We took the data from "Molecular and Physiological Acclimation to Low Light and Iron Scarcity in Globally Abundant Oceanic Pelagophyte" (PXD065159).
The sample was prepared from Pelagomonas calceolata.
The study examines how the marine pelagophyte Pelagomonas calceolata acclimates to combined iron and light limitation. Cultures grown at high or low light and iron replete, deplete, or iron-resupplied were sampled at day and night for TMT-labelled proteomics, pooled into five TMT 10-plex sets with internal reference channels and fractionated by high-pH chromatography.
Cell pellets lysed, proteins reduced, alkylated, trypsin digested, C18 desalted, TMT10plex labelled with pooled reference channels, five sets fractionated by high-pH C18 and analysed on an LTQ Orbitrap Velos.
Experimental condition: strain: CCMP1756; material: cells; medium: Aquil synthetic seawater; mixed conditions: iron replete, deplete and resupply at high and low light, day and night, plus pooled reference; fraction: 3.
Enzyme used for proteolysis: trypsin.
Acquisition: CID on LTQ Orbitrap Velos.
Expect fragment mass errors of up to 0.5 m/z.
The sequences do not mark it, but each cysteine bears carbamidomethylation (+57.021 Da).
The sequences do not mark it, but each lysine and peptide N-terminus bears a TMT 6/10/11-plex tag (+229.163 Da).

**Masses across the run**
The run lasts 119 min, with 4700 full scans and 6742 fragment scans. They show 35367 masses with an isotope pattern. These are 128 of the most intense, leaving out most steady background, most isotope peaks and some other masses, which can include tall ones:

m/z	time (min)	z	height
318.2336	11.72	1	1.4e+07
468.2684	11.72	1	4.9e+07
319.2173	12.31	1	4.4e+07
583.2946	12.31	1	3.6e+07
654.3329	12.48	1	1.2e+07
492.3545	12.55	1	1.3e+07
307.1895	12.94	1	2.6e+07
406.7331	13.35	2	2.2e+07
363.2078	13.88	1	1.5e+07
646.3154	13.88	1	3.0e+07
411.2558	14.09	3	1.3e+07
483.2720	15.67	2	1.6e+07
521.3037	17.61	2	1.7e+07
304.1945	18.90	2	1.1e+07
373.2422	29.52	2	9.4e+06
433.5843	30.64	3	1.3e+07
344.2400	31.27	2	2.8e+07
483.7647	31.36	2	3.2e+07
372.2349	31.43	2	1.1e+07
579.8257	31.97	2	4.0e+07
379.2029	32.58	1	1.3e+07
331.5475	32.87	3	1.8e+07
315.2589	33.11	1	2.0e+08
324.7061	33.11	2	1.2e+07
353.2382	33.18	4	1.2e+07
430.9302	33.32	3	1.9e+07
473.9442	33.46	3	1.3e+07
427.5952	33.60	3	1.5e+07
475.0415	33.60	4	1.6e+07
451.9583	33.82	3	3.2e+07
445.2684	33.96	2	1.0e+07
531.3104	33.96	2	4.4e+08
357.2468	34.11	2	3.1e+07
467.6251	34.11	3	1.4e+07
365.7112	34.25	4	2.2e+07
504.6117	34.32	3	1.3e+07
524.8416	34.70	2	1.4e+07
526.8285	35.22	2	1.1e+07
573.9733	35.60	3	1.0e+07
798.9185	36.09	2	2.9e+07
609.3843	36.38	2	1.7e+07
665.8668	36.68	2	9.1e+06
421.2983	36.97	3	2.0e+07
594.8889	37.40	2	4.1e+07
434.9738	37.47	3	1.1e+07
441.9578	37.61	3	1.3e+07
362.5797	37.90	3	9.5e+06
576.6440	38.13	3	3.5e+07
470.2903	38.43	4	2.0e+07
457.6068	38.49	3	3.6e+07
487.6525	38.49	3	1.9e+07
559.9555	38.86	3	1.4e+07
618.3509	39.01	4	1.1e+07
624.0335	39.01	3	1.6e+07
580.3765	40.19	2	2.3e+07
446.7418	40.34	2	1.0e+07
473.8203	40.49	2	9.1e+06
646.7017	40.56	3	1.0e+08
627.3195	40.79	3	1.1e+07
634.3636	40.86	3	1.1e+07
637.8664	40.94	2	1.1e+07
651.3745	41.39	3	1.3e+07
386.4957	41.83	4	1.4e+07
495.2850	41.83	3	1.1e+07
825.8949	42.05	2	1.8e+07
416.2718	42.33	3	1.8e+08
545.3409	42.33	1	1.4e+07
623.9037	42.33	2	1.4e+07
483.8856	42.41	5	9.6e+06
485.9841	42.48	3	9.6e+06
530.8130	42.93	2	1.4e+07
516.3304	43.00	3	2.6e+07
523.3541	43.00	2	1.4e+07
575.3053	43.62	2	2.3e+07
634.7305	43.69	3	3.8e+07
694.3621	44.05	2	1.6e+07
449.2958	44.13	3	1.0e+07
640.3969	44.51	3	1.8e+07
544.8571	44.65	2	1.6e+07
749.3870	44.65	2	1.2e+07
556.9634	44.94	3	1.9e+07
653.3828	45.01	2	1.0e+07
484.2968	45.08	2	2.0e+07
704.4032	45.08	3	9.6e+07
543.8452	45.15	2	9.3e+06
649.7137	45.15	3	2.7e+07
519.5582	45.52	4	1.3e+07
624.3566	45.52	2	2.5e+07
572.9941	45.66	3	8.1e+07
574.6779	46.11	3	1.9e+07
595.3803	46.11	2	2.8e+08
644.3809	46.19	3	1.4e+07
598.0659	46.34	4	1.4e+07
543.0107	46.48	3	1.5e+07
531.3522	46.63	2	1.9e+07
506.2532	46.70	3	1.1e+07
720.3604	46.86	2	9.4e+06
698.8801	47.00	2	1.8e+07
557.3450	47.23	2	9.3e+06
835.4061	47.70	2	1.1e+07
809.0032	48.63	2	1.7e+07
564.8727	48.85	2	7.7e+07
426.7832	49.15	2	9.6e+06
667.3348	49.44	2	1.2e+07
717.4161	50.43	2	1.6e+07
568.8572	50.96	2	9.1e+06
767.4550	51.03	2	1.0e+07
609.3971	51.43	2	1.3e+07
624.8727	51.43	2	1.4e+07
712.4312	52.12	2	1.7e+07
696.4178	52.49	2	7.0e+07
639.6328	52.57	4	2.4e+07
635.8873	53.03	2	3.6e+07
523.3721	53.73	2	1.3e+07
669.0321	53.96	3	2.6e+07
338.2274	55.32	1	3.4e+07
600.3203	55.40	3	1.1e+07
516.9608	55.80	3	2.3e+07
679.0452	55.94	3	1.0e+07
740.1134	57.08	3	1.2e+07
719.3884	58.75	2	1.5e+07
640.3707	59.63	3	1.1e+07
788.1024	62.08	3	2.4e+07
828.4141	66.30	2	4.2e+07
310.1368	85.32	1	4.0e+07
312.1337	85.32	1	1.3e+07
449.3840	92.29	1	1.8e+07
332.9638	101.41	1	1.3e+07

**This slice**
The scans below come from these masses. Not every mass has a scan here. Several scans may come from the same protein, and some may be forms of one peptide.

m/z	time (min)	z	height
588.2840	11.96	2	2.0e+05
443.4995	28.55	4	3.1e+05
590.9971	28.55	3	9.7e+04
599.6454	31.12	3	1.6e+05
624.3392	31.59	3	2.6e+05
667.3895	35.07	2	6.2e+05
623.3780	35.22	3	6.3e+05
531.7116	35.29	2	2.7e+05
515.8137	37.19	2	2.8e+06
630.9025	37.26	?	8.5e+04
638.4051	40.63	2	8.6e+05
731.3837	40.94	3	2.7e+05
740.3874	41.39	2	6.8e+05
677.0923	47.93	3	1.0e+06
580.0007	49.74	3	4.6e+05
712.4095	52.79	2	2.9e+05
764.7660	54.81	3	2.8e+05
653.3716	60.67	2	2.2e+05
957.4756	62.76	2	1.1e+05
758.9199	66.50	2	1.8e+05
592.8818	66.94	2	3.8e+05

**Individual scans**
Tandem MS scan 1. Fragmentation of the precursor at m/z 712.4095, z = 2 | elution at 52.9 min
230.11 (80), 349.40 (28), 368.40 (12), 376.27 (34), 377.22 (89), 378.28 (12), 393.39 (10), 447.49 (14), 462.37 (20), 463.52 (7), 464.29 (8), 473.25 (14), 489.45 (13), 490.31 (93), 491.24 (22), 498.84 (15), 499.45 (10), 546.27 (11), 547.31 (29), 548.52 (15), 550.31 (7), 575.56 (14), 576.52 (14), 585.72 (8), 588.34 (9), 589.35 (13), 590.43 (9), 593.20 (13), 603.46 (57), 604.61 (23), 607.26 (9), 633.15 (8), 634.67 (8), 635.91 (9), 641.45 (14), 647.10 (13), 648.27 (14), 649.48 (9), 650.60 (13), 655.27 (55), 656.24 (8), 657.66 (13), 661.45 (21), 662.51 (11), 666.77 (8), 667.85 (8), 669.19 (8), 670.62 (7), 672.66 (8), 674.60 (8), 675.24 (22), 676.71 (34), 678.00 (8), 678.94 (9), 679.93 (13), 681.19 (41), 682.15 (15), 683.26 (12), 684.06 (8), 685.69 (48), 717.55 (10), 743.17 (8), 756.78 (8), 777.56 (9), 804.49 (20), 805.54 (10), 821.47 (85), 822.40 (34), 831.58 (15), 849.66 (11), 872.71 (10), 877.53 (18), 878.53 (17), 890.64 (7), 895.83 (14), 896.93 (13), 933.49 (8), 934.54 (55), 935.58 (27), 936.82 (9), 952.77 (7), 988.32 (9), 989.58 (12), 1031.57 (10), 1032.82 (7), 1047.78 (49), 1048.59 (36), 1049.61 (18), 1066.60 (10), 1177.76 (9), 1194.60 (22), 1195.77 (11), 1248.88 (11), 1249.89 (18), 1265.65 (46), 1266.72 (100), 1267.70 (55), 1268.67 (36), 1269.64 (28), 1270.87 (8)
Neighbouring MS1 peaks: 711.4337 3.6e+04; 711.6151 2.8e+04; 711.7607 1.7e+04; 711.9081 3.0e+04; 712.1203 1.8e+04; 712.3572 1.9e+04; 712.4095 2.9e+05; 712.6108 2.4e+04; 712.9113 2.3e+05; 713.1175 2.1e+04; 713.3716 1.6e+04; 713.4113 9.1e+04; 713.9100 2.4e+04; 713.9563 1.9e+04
Peak labels:
376.27 y1 +K
490.31 y2 +N
547.31 y3 +G
821.47 y5 +NC
934.54 y6 +I
1047.78 y7 +L
377.22 b1 +F
603.46 b3 +LI
717.55 b4 +N
877.53 b5 +C
1031.57 b7-NH3
462.37 a2
378.28 b1 M+1
491.24 y2 M+1
604.61 b3 M+1
822.40 y5 M+1
935.58 y6 M+1
Candidate: FLINCGNK
Probability: 0.99

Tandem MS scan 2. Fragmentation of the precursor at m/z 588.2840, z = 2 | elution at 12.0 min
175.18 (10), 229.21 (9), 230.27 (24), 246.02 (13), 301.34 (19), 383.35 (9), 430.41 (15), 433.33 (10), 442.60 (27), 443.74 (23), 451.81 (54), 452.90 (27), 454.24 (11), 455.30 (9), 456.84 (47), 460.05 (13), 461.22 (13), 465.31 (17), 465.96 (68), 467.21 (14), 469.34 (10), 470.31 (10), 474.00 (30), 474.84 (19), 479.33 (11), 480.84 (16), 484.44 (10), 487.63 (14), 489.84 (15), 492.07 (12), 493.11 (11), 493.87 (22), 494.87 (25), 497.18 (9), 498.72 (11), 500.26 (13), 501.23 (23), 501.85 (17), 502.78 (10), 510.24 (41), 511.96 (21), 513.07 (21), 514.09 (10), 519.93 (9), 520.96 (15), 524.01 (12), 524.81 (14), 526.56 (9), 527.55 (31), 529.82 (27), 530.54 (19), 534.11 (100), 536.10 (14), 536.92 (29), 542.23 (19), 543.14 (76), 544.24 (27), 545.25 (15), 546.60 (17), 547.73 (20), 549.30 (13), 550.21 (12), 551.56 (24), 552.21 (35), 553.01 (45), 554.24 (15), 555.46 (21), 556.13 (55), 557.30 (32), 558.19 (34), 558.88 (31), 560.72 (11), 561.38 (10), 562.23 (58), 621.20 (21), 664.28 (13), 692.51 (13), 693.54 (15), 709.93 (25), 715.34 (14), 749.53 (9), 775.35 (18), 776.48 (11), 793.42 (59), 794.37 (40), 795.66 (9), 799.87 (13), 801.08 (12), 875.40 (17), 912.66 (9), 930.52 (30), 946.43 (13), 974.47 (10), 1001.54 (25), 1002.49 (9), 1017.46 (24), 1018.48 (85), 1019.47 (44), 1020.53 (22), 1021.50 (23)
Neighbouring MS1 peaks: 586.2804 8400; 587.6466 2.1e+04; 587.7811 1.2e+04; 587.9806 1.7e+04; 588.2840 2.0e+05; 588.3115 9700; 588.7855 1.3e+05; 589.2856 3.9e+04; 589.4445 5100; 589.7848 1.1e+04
Peak labels:
175.18 y1 +R
246.02 y2 +A
383.35 y3 +H
484.44 y4 +T
555.46 y5 +A
715.34 y6 +C
875.40 y7 +C
301.34 b1 +A
621.20 b3 +CC
793.42 b5 +AT
930.52 b6 +H
465.96 b6^2+
1001.54 b7 +A
775.35 b5-H2O
433.33 a2
776.48 b5-H2O M+1
1002.49 b7 M+1
Candidate: ACCATHAR
Probability: 0.99

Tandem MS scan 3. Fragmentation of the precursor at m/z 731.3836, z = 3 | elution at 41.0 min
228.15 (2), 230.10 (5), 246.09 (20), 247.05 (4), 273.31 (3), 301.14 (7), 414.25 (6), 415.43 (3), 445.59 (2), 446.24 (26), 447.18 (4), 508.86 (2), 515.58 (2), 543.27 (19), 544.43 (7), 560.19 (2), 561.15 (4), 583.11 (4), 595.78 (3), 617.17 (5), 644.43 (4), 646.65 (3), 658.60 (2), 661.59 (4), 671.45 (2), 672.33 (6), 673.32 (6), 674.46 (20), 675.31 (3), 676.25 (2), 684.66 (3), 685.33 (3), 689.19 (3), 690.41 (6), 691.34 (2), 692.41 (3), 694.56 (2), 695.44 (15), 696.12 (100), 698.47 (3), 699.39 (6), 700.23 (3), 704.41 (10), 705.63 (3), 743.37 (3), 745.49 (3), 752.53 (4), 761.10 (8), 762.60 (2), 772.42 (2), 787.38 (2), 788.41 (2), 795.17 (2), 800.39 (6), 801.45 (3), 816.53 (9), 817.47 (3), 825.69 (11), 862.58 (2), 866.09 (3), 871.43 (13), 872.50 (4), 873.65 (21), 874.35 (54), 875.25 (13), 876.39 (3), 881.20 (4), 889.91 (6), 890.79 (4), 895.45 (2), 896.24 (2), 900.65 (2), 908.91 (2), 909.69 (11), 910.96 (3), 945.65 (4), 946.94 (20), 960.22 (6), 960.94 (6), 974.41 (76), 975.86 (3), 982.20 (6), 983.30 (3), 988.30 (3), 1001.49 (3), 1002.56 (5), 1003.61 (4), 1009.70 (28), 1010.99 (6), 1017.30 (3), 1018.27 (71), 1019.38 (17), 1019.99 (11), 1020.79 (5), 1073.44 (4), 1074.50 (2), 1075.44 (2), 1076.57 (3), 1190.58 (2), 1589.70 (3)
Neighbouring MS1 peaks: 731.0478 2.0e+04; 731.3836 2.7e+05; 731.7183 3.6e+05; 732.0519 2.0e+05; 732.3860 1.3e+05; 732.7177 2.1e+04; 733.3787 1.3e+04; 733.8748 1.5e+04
Peak labels:
246.09 y2 +AR
446.24 y4 +AE
561.15 y5 +D
1190.58 y9
595.78 y9^2+
761.10 y12^2+ +QAM
825.69 y13^2+ +E
889.91 y14^2+ +E
946.94 y15^2+ +L
301.14 b1 +A
414.25 b2 +L
543.27 b3 +E
672.33 b4 +E
800.39 b5 +Q
871.43 b6 +A
1002.56 b7 +M
1073.44 b8 +A
874.35 b12^2+
909.69 b13^2+ +A
974.41 b14^2+ +E
1009.70 b15^2+ +A
772.42 a5
816.53 b11^2+ or y13-H2O^2+
447.18 y4 M+1
544.43 b3 M+1
801.45 b5 M+1
872.50 b6 M+1
1003.61 b7 M+1
1074.50 b8 M+1
Candidate: ALEEQAMASNKDAEAR
Probability: 0.99

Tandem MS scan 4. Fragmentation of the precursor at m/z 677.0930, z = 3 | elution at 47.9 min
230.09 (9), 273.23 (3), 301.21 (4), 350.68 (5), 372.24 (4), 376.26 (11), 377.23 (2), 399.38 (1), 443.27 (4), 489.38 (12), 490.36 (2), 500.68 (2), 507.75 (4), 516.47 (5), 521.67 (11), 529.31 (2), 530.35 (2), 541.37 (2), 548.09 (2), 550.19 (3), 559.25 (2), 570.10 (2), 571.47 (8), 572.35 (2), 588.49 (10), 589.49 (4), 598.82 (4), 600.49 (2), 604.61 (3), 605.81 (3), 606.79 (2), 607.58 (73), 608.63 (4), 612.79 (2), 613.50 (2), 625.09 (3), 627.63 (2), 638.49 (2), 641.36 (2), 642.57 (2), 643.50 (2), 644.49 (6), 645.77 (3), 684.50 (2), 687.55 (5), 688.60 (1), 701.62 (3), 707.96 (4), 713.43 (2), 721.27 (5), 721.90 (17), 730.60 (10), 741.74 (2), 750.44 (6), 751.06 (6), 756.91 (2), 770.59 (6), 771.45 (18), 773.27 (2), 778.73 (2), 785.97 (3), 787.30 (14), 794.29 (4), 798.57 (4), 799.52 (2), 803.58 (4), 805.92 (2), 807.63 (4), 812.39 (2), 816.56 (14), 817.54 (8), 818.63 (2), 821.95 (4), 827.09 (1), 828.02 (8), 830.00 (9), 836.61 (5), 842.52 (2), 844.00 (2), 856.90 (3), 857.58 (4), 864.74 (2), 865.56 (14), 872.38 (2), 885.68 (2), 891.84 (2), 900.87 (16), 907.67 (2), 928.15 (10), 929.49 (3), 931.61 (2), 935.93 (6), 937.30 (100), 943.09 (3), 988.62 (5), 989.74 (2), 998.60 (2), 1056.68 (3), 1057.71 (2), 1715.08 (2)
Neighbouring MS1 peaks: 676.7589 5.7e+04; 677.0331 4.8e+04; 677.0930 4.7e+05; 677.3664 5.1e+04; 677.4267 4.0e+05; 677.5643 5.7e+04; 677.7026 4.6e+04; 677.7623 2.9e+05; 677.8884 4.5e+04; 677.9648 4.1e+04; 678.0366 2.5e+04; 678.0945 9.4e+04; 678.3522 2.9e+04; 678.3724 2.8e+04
Peak labels:
376.26 y1 +K
489.38 y2 +I
588.49 y3 +V
687.55 y4 +V
816.56 y5 +E
931.61 y6 +D
988.62 y7 +G
830.00 y11^2+
301.21 b1 +A
372.24 b2 +A
443.27 b3 +A
684.50 b5 +QL
521.67 b6^2+ +K
607.58 b8^2+ +GD
721.90 b10^2+ +EV
771.45 b11^2+ +V
798.57 y5-H2O
273.23 a1
571.47 b4 or y3-NH3
377.23 y1 M+1
490.36 y2 M+1
589.49 y3 M+1
688.60 y4 M+1
799.52 y5-H2O M+1
817.54 y5 M+1
989.74 y7 M+1
Candidate: AAAQLKGDEVVIK
Probability: 0.99

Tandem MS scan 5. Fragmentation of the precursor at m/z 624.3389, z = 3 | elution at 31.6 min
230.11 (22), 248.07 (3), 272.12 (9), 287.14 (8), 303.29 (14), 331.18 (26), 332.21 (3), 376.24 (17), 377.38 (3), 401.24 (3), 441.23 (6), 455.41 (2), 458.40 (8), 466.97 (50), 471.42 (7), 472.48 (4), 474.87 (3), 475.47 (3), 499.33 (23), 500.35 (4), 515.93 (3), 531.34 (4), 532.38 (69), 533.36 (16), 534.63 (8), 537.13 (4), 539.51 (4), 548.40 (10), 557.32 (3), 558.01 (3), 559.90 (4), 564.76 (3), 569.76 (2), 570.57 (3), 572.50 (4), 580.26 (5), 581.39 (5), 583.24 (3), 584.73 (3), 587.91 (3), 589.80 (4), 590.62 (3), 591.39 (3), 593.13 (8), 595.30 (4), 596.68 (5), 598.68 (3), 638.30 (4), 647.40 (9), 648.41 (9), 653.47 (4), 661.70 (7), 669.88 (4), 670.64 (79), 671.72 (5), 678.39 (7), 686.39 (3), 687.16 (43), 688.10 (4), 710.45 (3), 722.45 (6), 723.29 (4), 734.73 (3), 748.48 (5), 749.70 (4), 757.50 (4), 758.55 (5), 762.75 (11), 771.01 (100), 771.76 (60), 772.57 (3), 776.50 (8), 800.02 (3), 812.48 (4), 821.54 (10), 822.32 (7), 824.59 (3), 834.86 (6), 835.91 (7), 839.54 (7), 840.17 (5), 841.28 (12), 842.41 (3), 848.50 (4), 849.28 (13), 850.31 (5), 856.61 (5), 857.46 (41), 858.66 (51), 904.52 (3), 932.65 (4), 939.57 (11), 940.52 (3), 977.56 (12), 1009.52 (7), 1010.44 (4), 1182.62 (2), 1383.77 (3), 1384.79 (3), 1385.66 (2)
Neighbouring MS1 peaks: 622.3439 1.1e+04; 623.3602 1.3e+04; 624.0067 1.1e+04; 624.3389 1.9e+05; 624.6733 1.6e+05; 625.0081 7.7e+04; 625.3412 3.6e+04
Peak labels:
376.24 y1 +K
532.38 y3 +GV
647.40 y4 +D
776.50 y5 +E
932.65 y6 +R
466.97 y6^2+
638.30 y11^2+
687.16 y12^2+ +P
722.45 y13^2+ +A
771.01 y14^2+ +P
331.18 b1 +T
499.33 b3 +PA
653.47 b5 +PG
710.45 b6 +G
824.59 b8 +GG
939.57 b9 +D
548.40 b10^2+ +R
670.64 b12^2+ +ED
748.48 b14^2+ +GV
303.29 a1
377.38 y1 M+1
500.35 b3 M+1
533.36 y3 M+1
940.52 b9 M+1
Candidate: TPAPGGGGDREDGVK
Probability: 0.99

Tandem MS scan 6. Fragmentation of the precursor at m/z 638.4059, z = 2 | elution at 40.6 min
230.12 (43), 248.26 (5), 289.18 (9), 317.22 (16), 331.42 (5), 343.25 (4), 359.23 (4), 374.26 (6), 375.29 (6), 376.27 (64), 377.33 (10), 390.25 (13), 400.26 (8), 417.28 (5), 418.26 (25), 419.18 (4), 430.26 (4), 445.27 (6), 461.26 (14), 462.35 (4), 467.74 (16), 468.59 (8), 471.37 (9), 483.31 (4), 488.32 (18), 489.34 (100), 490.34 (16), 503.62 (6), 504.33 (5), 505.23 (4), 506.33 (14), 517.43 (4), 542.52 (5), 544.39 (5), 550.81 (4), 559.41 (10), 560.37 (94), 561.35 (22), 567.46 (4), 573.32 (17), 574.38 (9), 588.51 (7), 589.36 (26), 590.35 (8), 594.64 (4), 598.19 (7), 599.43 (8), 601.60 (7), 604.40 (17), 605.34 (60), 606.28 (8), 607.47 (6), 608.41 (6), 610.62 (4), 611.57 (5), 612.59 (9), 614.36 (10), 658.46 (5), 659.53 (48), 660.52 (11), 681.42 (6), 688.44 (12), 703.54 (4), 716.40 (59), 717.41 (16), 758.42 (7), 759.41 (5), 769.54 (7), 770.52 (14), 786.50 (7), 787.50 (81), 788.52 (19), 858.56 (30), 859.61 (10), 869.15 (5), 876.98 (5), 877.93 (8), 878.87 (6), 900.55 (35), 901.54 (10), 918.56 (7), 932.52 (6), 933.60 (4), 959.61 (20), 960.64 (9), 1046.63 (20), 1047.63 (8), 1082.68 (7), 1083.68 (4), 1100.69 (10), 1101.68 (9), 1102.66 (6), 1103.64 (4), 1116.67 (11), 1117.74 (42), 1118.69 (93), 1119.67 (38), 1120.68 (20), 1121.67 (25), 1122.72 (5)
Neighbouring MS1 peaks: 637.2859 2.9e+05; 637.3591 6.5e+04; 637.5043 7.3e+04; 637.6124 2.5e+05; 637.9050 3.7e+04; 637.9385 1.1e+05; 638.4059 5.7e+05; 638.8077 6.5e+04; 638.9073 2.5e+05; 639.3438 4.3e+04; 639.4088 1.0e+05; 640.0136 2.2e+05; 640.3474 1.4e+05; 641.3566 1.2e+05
Peak labels:
376.27 y1 +K
489.34 y2 +L
560.37 y3 +A
659.53 y4 +V
787.50 y5 +Q
858.56 y6 +A
959.61 y7 +T
317.22 b1 +S
418.26 b2 +T
716.40 b5 +AQV
900.55 b7 +AL
359.23 y1-NH3
400.26 b2-H2O
599.43 b4-H2O
289.18 a1
390.25 a2
461.26 a3
589.36 a4
688.44 a5
471.37 y2-H2O or b3-H2O
770.52 y5-NH3 or b6-NH3
377.33 y1 M+1
419.18 b2 M+1
490.34 y2 M+1
561.35 y3 M+1
660.52 y4 M+1
717.41 b5 M+1
788.52 y5 M+1
859.61 y6 M+1
901.54 b7 M+1
960.64 y7 M+1
Candidate: STAQVALK
Probability: 0.90

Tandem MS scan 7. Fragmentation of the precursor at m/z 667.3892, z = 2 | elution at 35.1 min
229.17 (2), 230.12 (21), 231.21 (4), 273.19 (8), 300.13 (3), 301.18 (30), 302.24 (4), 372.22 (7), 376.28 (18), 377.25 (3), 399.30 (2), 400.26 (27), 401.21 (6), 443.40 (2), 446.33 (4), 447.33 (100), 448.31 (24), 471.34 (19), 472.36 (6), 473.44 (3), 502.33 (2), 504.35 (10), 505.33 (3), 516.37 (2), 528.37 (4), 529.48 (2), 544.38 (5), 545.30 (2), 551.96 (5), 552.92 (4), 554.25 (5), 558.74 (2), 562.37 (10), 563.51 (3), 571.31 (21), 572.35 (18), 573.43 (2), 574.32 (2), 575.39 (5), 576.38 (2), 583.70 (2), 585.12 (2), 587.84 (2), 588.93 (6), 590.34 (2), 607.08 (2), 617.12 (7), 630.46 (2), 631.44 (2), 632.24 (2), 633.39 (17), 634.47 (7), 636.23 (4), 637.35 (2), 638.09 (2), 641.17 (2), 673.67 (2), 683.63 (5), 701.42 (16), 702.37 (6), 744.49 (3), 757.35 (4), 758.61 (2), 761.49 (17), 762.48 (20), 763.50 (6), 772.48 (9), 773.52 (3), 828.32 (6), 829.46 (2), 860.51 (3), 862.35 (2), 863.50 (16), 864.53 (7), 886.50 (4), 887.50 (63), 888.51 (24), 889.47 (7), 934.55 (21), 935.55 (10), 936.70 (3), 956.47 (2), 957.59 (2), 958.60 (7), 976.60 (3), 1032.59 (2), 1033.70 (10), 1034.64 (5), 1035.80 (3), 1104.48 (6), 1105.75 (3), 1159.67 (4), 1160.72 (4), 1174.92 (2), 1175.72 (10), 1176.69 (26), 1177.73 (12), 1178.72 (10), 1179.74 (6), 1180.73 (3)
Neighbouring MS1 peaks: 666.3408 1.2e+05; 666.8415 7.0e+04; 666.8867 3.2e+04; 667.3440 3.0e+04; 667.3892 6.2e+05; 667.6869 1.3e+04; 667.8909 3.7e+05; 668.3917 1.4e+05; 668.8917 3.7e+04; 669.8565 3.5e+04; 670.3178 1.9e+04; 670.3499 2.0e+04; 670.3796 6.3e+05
Peak labels:
376.28 y1 +K
447.33 y2 +A
562.37 y3 +D
633.39 y4 +A
762.48 y5 +E
863.50 y6 +T
934.55 y7 +A
1033.70 y8 +V
301.18 b1 +A
400.26 b2 +V
471.34 b3 +A
701.42 b5 +TE
772.48 b6 +A
887.50 b7 +D
958.60 b8 +A
273.19 a1
372.22 a2
443.40 a3
377.25 y1 M+1
401.21 b2 M+1
448.31 y2 M+1
472.36 b3 M+1
563.51 y3 M+1
634.47 y4 M+1
702.37 b5 M+1
763.50 y5 M+1
773.52 b6 M+1
864.53 y6 M+1
888.51 b7 M+1
935.55 y7 M+1
1034.64 y8 M+1
Candidate: AVATEADAK
Probability: 0.99

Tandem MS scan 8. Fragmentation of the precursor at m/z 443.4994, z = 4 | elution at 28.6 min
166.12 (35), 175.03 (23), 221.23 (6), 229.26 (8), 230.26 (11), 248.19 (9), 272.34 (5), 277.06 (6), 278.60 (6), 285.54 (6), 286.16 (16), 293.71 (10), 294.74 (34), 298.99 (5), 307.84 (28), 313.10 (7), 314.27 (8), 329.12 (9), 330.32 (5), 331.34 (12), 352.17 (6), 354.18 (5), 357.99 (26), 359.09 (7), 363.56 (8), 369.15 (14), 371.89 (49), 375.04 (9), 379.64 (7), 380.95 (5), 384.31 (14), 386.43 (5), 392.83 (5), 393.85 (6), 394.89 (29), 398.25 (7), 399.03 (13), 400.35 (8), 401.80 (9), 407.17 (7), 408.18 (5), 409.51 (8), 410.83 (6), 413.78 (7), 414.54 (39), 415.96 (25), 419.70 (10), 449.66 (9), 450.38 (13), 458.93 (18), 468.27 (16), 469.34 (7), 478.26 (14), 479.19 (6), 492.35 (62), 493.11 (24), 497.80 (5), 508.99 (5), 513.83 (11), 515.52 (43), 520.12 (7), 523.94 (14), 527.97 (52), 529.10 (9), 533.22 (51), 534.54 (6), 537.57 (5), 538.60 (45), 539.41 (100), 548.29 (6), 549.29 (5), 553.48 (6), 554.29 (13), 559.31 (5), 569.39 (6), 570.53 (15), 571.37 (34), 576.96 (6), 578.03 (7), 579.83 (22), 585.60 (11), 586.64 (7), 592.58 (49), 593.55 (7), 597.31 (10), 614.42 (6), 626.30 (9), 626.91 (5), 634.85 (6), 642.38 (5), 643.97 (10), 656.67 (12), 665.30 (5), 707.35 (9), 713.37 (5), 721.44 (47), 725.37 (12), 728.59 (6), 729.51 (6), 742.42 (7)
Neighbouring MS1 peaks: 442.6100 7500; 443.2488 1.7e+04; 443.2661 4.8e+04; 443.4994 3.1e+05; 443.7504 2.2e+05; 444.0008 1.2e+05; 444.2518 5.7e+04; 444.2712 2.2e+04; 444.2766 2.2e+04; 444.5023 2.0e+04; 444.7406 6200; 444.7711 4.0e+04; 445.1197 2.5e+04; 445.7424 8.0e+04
Peak labels:
175.03 y1 +R
331.34 y2 +R
166.12 y2^2+
294.74 y4^2+ +QE
394.89 y6^2+ +AE
458.93 y7^2+ +Q
515.52 y8^2+ +L
643.97 y10^2+ +EQ
614.42 b3 +RVE
307.84 b3^2+
742.42 b4 +Q
371.89 b4^2+
492.35 b6^2+ +LQ
527.97 b7^2+ +A
592.58 b8^2+ +E
656.67 b9^2+ +Q
533.22 b11^3+ +ER
468.27 b2-NH3
597.31 b3-NH3
725.37 b4-NH3
469.34 b2-NH3 M+1
Candidate: RVEQLQAEQERR
Probability: 0.99

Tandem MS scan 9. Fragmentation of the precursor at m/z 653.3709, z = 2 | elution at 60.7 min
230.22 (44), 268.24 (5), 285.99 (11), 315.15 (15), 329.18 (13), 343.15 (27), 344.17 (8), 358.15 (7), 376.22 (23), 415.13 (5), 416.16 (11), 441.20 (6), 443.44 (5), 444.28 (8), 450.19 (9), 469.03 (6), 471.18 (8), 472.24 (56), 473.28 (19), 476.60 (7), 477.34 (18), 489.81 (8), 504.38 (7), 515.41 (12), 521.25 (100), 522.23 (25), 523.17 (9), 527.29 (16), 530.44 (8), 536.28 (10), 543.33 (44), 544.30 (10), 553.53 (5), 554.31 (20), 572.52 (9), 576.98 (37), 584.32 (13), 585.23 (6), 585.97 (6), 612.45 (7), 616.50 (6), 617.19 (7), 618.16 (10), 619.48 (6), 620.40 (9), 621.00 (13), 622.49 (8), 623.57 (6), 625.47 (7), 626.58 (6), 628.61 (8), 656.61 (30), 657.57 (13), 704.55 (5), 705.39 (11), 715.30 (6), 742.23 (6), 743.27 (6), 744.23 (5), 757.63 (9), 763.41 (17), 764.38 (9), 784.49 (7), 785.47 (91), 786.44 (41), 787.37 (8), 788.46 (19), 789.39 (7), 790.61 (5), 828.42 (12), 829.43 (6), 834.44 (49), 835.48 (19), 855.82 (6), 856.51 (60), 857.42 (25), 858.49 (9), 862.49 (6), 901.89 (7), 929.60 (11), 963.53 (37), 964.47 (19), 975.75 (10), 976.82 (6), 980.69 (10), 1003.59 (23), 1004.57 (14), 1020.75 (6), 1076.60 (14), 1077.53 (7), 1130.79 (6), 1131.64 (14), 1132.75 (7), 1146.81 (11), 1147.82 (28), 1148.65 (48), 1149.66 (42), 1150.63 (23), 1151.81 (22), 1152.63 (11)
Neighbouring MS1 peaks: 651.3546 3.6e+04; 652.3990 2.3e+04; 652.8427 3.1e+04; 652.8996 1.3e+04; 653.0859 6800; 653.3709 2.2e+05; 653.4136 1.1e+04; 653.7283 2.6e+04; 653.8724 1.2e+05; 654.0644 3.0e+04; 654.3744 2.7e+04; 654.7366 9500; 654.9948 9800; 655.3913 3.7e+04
Peak labels:
450.19 y3 +FQR
521.25 y4 +A
763.41 y6 +LE
834.44 y7 +A
963.53 y8 +E
343.15 b1 +L
472.24 b2 +E
543.33 b3 +A
785.47 b5 +LE
856.51 b6 +A
1003.59 b7 +F
1131.64 b8 +Q
444.28 a2
515.41 a3
473.28 b2 M+1
522.23 y4 M+1
544.30 b3 M+1
764.38 y6 M+1
786.44 b5 M+1
835.48 y7 M+1
857.42 b6 M+1
964.47 y8 M+1
1004.57 b7 M+1
1132.75 b8 M+1
Candidate: LEALEAFQR
Probability: 0.99

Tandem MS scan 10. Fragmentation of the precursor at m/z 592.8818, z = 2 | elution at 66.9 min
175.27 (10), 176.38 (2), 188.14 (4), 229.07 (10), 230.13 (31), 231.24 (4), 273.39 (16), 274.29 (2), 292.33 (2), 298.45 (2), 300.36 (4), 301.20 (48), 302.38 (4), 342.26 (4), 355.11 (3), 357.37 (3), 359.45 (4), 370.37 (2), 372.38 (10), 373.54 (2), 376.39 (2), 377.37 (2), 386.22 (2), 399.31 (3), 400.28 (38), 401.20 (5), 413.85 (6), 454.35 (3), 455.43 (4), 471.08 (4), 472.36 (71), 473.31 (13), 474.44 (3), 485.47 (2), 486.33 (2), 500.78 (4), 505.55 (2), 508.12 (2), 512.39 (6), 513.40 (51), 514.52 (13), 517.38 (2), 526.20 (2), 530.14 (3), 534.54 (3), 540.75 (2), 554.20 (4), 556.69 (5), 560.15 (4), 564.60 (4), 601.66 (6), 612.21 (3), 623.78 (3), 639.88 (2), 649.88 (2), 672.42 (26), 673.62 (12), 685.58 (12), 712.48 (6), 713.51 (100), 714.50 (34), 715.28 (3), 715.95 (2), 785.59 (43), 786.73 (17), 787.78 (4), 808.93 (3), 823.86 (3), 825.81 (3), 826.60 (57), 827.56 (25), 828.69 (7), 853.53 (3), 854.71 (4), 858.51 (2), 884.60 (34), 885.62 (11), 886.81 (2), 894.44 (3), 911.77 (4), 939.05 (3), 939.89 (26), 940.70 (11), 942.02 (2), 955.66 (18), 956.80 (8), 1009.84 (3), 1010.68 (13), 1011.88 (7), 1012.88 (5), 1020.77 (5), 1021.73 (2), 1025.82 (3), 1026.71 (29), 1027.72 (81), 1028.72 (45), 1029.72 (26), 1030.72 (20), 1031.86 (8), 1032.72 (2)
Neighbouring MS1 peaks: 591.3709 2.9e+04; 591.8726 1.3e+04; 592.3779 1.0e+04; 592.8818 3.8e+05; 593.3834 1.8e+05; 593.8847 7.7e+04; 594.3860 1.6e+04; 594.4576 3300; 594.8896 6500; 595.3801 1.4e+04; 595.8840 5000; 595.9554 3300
Peak labels:
175.27 y1 +R
472.36 y4 +LLA
672.42 y6 +AE
785.59 y7 +L
884.60 y8 +V
301.20 b1 +A
400.28 b2 +V
513.40 b3 +L
713.51 b5 +AE
826.60 b6 +L
1010.68 b8 +LA
229.07 y2-NH3
342.26 y3-NH3
454.35 y4-H2O
455.43 y4-NH3
273.39 a1
372.38 a2
401.20 b2 M+1
473.31 y4 M+1
514.52 b3 M+1
714.50 b5 M+1
786.73 y7 M+1
827.56 b6 M+1
885.62 y8 M+1
Candidate: AVLAELLAR
Probability: 0.99

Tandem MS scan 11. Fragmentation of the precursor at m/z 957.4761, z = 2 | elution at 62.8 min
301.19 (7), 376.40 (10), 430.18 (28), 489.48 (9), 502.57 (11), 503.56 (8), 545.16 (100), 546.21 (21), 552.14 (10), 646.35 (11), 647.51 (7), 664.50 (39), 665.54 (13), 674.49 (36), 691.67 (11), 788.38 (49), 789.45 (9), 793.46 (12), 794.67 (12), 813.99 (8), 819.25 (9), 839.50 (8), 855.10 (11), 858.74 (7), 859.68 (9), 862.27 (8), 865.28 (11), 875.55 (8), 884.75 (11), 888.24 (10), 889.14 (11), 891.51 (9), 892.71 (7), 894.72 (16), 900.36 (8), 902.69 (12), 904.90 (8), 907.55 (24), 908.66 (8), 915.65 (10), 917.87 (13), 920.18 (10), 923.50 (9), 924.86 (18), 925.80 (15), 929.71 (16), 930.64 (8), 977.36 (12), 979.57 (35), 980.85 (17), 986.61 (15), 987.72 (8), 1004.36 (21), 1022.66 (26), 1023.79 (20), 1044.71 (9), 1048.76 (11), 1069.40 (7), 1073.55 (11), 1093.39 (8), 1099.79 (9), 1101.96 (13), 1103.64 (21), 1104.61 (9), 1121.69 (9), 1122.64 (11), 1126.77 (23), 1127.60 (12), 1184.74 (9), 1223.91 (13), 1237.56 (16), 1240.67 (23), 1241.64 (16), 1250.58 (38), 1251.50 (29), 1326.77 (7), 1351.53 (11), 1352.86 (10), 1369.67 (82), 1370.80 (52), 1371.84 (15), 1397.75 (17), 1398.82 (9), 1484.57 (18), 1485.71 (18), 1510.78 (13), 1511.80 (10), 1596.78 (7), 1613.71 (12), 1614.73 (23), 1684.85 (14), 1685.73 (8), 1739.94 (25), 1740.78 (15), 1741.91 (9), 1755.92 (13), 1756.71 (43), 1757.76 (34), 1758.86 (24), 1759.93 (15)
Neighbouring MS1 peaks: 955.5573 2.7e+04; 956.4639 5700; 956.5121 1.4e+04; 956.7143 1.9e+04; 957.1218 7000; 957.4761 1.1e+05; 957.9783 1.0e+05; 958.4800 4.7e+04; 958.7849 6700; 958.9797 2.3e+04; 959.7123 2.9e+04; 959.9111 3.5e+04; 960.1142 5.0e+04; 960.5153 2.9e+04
Peak labels:
664.50 y6
793.46 y7 +E
979.57 y9 +SV
1126.77 y10 +F
1240.67 y11 +N
1369.67 y12 +E
1484.57 y13 +D
1613.71 y14 +E
301.19 b1 +A
430.18 b2 +E
545.16 b3 +D
674.49 b4 +E
788.38 b5 +N
1022.66 b7 +FS
1121.69 b8 +V
1250.58 b9 +E
1397.75 b10 +F
1510.78 b11 +L
1739.94 b14 +SAA
875.55 y8-NH3
1596.78 y14-NH3
1103.64 b8-H2O
907.55 a6
646.35 a4 or y6-H2O
546.21 b3 M+1
665.54 y6 M+1
789.45 b5 M+1
1023.79 b7 M+1
1104.61 b8-H2O M+1
1127.60 y10 M+1
1241.64 y11 M+1
1251.50 b9 M+1
1370.80 y12 M+1
1398.82 b10 M+1
1485.71 y13 M+1
1511.80 b11 M+1
1740.78 b14 M+1
Candidate: AEDENFSVEFLSAAR
Probability: 0.99

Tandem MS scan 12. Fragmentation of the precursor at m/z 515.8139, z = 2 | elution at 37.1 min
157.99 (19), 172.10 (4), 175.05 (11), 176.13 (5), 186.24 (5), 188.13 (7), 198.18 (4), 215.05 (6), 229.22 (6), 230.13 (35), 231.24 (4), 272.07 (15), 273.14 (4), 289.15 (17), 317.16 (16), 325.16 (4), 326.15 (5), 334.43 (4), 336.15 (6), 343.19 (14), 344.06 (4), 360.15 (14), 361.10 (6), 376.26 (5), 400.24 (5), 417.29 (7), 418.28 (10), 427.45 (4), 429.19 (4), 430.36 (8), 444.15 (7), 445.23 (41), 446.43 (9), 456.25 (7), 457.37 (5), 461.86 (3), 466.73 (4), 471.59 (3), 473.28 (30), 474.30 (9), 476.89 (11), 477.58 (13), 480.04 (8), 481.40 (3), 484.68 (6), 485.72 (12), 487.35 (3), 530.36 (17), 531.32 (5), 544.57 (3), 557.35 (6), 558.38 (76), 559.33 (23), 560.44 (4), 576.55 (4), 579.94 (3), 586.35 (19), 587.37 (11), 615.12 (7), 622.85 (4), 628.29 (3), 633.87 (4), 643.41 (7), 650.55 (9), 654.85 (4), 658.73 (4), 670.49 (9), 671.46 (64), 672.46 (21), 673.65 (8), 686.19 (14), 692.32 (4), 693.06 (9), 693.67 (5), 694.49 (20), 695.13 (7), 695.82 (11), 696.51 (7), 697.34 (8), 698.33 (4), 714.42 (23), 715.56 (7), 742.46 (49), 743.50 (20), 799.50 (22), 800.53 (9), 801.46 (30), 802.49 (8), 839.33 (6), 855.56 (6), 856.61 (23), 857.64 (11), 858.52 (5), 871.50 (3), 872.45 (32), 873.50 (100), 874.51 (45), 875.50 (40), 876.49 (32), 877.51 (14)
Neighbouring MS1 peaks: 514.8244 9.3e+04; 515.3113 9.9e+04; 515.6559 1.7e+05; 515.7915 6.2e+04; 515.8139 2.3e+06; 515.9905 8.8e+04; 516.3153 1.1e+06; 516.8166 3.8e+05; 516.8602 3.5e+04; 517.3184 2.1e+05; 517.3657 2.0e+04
Peak labels:
175.05 y1 +R
289.15 y3 +GG
360.15 y4 +A
473.28 y5 +L
586.35 y6 +I
714.42 y7 +Q
317.16 b1 +S
445.23 b2 +Q
558.38 b3 +I
671.46 b4 +L
742.46 b5 +A
799.50 b6 +G
856.61 b7 +G
343.19 y4-NH3
456.25 y5-NH3
417.29 a2
530.36 a3
446.43 b2 M+1
474.30 y5 M+1
559.33 b3 M+1
672.46 b4 M+1
715.56 y7 M+1
743.50 b5 M+1
800.53 b6 M+1
857.64 b7 M+1
Candidate: SQILAGGR
Probability: 0.99

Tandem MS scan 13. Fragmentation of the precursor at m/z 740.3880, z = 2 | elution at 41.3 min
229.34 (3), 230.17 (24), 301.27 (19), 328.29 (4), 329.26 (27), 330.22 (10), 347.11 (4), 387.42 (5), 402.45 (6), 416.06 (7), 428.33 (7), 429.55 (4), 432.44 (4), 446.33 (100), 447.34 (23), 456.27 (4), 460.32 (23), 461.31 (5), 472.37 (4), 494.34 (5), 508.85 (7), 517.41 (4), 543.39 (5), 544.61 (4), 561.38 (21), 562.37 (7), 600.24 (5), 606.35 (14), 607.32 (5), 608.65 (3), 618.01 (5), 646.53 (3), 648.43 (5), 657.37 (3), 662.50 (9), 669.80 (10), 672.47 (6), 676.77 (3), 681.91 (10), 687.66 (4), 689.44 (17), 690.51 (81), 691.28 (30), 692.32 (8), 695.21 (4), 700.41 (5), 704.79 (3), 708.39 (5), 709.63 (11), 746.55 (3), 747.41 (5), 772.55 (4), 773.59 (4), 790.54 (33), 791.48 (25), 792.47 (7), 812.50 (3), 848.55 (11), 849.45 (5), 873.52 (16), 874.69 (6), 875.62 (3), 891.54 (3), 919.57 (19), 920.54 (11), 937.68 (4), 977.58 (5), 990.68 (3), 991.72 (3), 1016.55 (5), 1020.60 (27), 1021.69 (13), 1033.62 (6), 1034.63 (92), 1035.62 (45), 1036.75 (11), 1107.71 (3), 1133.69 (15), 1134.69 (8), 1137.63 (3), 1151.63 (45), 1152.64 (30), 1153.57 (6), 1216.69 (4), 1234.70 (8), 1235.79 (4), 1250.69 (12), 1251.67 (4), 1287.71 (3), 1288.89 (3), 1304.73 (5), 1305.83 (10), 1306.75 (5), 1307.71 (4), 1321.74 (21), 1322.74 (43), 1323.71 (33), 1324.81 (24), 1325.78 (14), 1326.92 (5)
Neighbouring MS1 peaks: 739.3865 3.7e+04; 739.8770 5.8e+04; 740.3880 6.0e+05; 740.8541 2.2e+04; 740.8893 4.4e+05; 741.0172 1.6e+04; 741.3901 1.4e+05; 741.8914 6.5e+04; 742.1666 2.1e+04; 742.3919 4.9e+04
Peak labels:
446.33 y4
689.44 y7 +GAD
790.54 y8 +T
1020.60 y10 +TE
1151.63 y11 +M
460.32 b2 +VM
690.51 b4 +TE
791.48 b5 +T
848.55 b6 +G
1034.63 b8 +AD
1133.69 b9 +V
1234.70 b10 +T
1305.83 b11 +A
428.33 y4-H2O
772.55 y8-H2O
1016.55 b8-H2O
1216.69 b10-H2O
1287.71 b11-H2O
301.27 a1
432.44 a2
662.50 a4
891.54 a7
329.26 b1 or y3-H2O
561.38 y5 or b3
919.57 y9 or b7
447.34 y4 M+1
461.31 b2 M+1
792.47 b5 M+1
849.45 b6 M+1
1021.69 y10 M+1
1035.62 b8 M+1
1134.69 b9 M+1
1152.64 y11 M+1
1235.79 b10 M+1
1288.89 b11-H2O M+1
1306.75 b11 M+1
Candidate: VMTETGADVTAR
Probability: 0.99

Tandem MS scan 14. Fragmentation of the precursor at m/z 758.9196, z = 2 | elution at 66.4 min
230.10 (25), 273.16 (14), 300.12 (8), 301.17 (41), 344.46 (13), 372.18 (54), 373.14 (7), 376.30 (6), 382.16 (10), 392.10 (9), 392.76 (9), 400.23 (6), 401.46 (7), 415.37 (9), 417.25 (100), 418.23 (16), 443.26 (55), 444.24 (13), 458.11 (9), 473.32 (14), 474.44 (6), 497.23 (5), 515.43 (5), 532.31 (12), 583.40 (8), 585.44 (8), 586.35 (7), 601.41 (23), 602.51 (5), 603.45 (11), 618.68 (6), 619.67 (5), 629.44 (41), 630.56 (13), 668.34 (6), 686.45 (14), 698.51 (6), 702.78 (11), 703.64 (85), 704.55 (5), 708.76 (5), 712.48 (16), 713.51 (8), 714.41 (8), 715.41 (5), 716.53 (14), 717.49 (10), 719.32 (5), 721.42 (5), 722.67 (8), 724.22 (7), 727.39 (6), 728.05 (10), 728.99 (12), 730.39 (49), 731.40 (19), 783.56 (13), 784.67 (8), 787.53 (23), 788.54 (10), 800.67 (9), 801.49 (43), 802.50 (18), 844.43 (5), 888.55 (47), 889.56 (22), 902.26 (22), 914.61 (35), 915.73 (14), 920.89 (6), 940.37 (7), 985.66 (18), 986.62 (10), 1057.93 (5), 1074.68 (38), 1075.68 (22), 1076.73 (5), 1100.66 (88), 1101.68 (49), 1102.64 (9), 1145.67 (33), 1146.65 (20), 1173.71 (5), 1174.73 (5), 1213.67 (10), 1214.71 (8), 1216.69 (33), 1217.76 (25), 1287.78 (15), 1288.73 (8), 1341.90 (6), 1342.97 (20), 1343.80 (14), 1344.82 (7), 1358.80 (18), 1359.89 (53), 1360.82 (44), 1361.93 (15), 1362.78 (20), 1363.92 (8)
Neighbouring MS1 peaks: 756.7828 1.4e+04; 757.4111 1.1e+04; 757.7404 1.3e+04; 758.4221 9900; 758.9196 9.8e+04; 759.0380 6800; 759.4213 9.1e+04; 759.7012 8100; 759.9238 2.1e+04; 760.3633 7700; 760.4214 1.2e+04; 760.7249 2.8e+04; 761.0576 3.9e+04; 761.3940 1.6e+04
Peak labels:
417.25 y3 +LER
532.31 y4 +D
603.45 y5 +A
716.53 y6 +L
787.53 y7 +A
888.55 y8 +T
1074.68 y9 +W
1145.67 y10 +A
1216.69 y11 +A
301.17 b1 +A
372.18 b2 +A
443.26 b3 +A
629.44 b4 +W
730.39 b5 +T
801.49 b6 +A
914.61 b7 +L
985.66 b8 +A
1100.66 b9 +D
1213.67 b10 +L
400.23 y3-NH3
585.44 y5-H2O
698.51 y6-H2O
712.48 b5-H2O
783.56 b6-H2O
415.37 a3
601.41 a4
373.14 b2 M+1
418.23 y3 M+1
444.24 b3 M+1
630.56 b4 M+1
713.51 b5-H2O M+1
731.40 b5 M+1
784.67 b6-H2O M+1
788.54 y7 M+1
802.50 b6 M+1
889.56 y8 M+1
915.73 b7 M+1
986.62 b8 M+1
1075.68 y9 M+1
1101.68 b9 M+1
1146.65 y10 M+1
1214.71 b10 M+1
1217.76 y11 M+1
Candidate: AAAWTALADLER
Probability: 0.99

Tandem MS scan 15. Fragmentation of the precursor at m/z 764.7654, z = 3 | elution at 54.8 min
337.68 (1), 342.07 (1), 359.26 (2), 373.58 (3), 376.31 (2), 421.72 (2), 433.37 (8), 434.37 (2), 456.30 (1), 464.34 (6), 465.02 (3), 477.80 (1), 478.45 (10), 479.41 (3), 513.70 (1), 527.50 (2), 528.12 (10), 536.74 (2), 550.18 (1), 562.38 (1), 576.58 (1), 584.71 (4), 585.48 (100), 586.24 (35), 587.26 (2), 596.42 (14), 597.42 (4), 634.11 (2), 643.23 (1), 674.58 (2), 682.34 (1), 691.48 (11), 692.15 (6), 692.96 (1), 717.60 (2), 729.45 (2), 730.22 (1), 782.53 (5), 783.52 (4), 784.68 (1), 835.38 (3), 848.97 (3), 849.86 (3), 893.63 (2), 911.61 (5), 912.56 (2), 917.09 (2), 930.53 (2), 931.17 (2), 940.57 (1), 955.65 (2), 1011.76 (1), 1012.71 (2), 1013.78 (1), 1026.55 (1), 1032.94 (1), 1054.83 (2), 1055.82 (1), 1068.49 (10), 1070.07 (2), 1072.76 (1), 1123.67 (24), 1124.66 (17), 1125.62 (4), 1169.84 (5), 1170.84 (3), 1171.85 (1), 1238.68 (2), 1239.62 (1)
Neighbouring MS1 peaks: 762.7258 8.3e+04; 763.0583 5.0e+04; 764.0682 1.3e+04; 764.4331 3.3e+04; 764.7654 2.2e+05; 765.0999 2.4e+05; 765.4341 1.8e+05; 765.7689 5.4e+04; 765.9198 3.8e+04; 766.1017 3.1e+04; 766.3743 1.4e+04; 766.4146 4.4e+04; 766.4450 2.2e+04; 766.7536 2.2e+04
Peak labels:
433.37 y2 +GK
596.42 y3 +Y
782.53 y4 +W
911.61 y5 +E
1123.67 y7 +PD
373.58 b3^2+ +SKA
478.45 b5^2+ +PI
1054.83 b6 +V
528.12 b6^2+
1169.84 b7 +D
585.48 b7^2+
691.48 b9^2+ +PD
848.97 b11^2+ +EW
930.53 b12^2+ +Y
359.26 y1-NH3
434.37 y2 M+1
597.42 y3 M+1
912.56 y5 M+1
1055.82 b6 M+1
1124.66 y7 M+1
1170.84 b7 M+1
Candidate: SKAPIVDPDEWYGK
Probability: 0.99

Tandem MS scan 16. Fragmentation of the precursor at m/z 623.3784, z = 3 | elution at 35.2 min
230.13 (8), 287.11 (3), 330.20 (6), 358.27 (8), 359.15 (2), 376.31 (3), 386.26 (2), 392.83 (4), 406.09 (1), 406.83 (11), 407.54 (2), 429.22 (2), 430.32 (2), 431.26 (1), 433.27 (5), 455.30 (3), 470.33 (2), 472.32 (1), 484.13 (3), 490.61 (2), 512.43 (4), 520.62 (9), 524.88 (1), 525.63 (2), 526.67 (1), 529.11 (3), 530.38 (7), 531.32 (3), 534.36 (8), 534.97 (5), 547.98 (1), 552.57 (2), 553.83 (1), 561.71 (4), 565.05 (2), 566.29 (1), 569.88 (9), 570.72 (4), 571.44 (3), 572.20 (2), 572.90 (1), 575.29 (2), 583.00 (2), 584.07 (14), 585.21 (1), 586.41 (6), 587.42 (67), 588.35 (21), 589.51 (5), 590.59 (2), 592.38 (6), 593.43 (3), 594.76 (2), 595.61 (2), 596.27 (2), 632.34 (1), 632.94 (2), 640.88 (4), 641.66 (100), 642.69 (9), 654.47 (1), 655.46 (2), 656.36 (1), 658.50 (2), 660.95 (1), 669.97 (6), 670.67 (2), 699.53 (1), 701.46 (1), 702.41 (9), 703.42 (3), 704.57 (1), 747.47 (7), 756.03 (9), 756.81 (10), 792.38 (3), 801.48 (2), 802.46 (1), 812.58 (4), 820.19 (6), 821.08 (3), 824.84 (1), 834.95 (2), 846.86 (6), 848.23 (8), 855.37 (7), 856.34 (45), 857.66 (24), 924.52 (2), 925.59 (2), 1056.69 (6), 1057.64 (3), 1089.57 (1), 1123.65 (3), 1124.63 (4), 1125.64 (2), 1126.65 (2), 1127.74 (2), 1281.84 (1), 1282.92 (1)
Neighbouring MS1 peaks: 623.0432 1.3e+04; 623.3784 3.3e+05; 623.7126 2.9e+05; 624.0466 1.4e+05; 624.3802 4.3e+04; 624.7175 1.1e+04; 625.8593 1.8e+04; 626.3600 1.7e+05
Peak labels:
376.31 y1 +K
433.27 y2 +G
530.38 y3 +P
587.42 y4 +G
702.41 y5 +D
1056.69 y9
529.11 y9^2+
756.03 y11^2+ +PK
287.11 b1 +G
455.30 b3 +AP
812.58 b4 +K
406.83 b4^2+
484.13 b6^2+ +PG
534.36 b7^2+ +T
584.07 b8^2+ +V
641.66 b9^2+ +D
669.97 b10^2+ +G
512.43 y3-H2O
520.62 y9-NH3^2+
330.20 a2
531.32 y3 M+1
588.35 y4 M+1
703.42 y5 M+1
1057.64 y9 M+1
Candidate: GAPKPGTVDGPGK
Probability: 0.99

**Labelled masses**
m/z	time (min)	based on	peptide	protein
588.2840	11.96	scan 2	ACCATHAR	Histidinol dehydrogenase (A0A8J2S6Y6)
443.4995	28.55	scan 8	RVEQLQAEQERR	Calmodulin (A0A8J2X0P9)
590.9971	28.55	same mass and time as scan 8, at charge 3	RVEQLQAEQERR	Calmodulin (A0A8J2X0P9)
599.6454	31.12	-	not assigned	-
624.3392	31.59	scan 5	TPAPGGGGDREDGVK	Calmodulin (A0A8J2X0P9)
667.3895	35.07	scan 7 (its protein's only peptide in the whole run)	AVATEADAK	vesicle-fusing ATPase (A0A7S3ZTD1) (rests on one peptide)
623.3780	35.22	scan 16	GAPKPGTVDGPGK	Small EDRK-rich factor-like N-terminal domain-containing protein (A0A7S3ZNK1)
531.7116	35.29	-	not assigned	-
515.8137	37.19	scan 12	SQILAGGR	Succinate--CoA ligase [ADP-forming] subunit beta, mitochondrial (A0A8J2T0X3)
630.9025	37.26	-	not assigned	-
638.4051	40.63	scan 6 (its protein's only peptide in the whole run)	STAQVALK	NADP-dependent oxidoreductase domain-containing protein (A0A7S4ECS4) (rests on one peptide)
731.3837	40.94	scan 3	ALEEQAMASNKDAEAR	Calmodulin (A0A8J2X0P9)
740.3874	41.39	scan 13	VMTETGADVTAR	Calmodulin (A0A8J2X0P9)
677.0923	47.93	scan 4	AAAQLKGDEVVIK	Succinate--CoA ligase [ADP-forming] subunit beta, mitochondrial (A0A8J2T0X3)
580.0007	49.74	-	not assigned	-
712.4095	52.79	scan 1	FLINCGNK	Calmodulin (A0A8J2X0P9)
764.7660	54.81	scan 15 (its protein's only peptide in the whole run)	SKAPIVDPDEWYGK	TLC domain-containing protein (A0A8J2S6R9) (rests on one peptide)
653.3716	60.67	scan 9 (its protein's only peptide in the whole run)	LEALEAFQR	Uncharacterized protein (A0A8J2SPK0) (rests on one peptide)
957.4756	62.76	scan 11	AEDENFSVEFLSAAR	Calmodulin (A0A8J2X0P9)
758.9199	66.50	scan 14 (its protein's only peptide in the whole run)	AAAWTALADLER	Pre-mRNA-splicing factor Syf1-like N-terminal HAT-repeats domain-containing protein (A0A8J2SLT4) (rests on one peptide)
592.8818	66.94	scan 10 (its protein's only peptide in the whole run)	AVLAELLAR	histidine--tRNA ligase (A0A8J2SWN3) (rests on one peptide)

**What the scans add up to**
- Scans 1, 3, 5, 8, 11 and 13: 6 peptides of Calmodulin (PECAL_4P26370, A0A8J2X0P9). These scans cover residues 85-99, 553-568, 633-644, 1277-1291, 3844-3851 and 8274-8285 of its 8594 residues.
- Scans 4 and 12: 2 peptides of Succinate--CoA ligase [ADP-forming] subunit beta, mitochondrial (PECAL_6P07650, A0A8J2T0X3). These scans cover residues 55-75 of its 412 residues.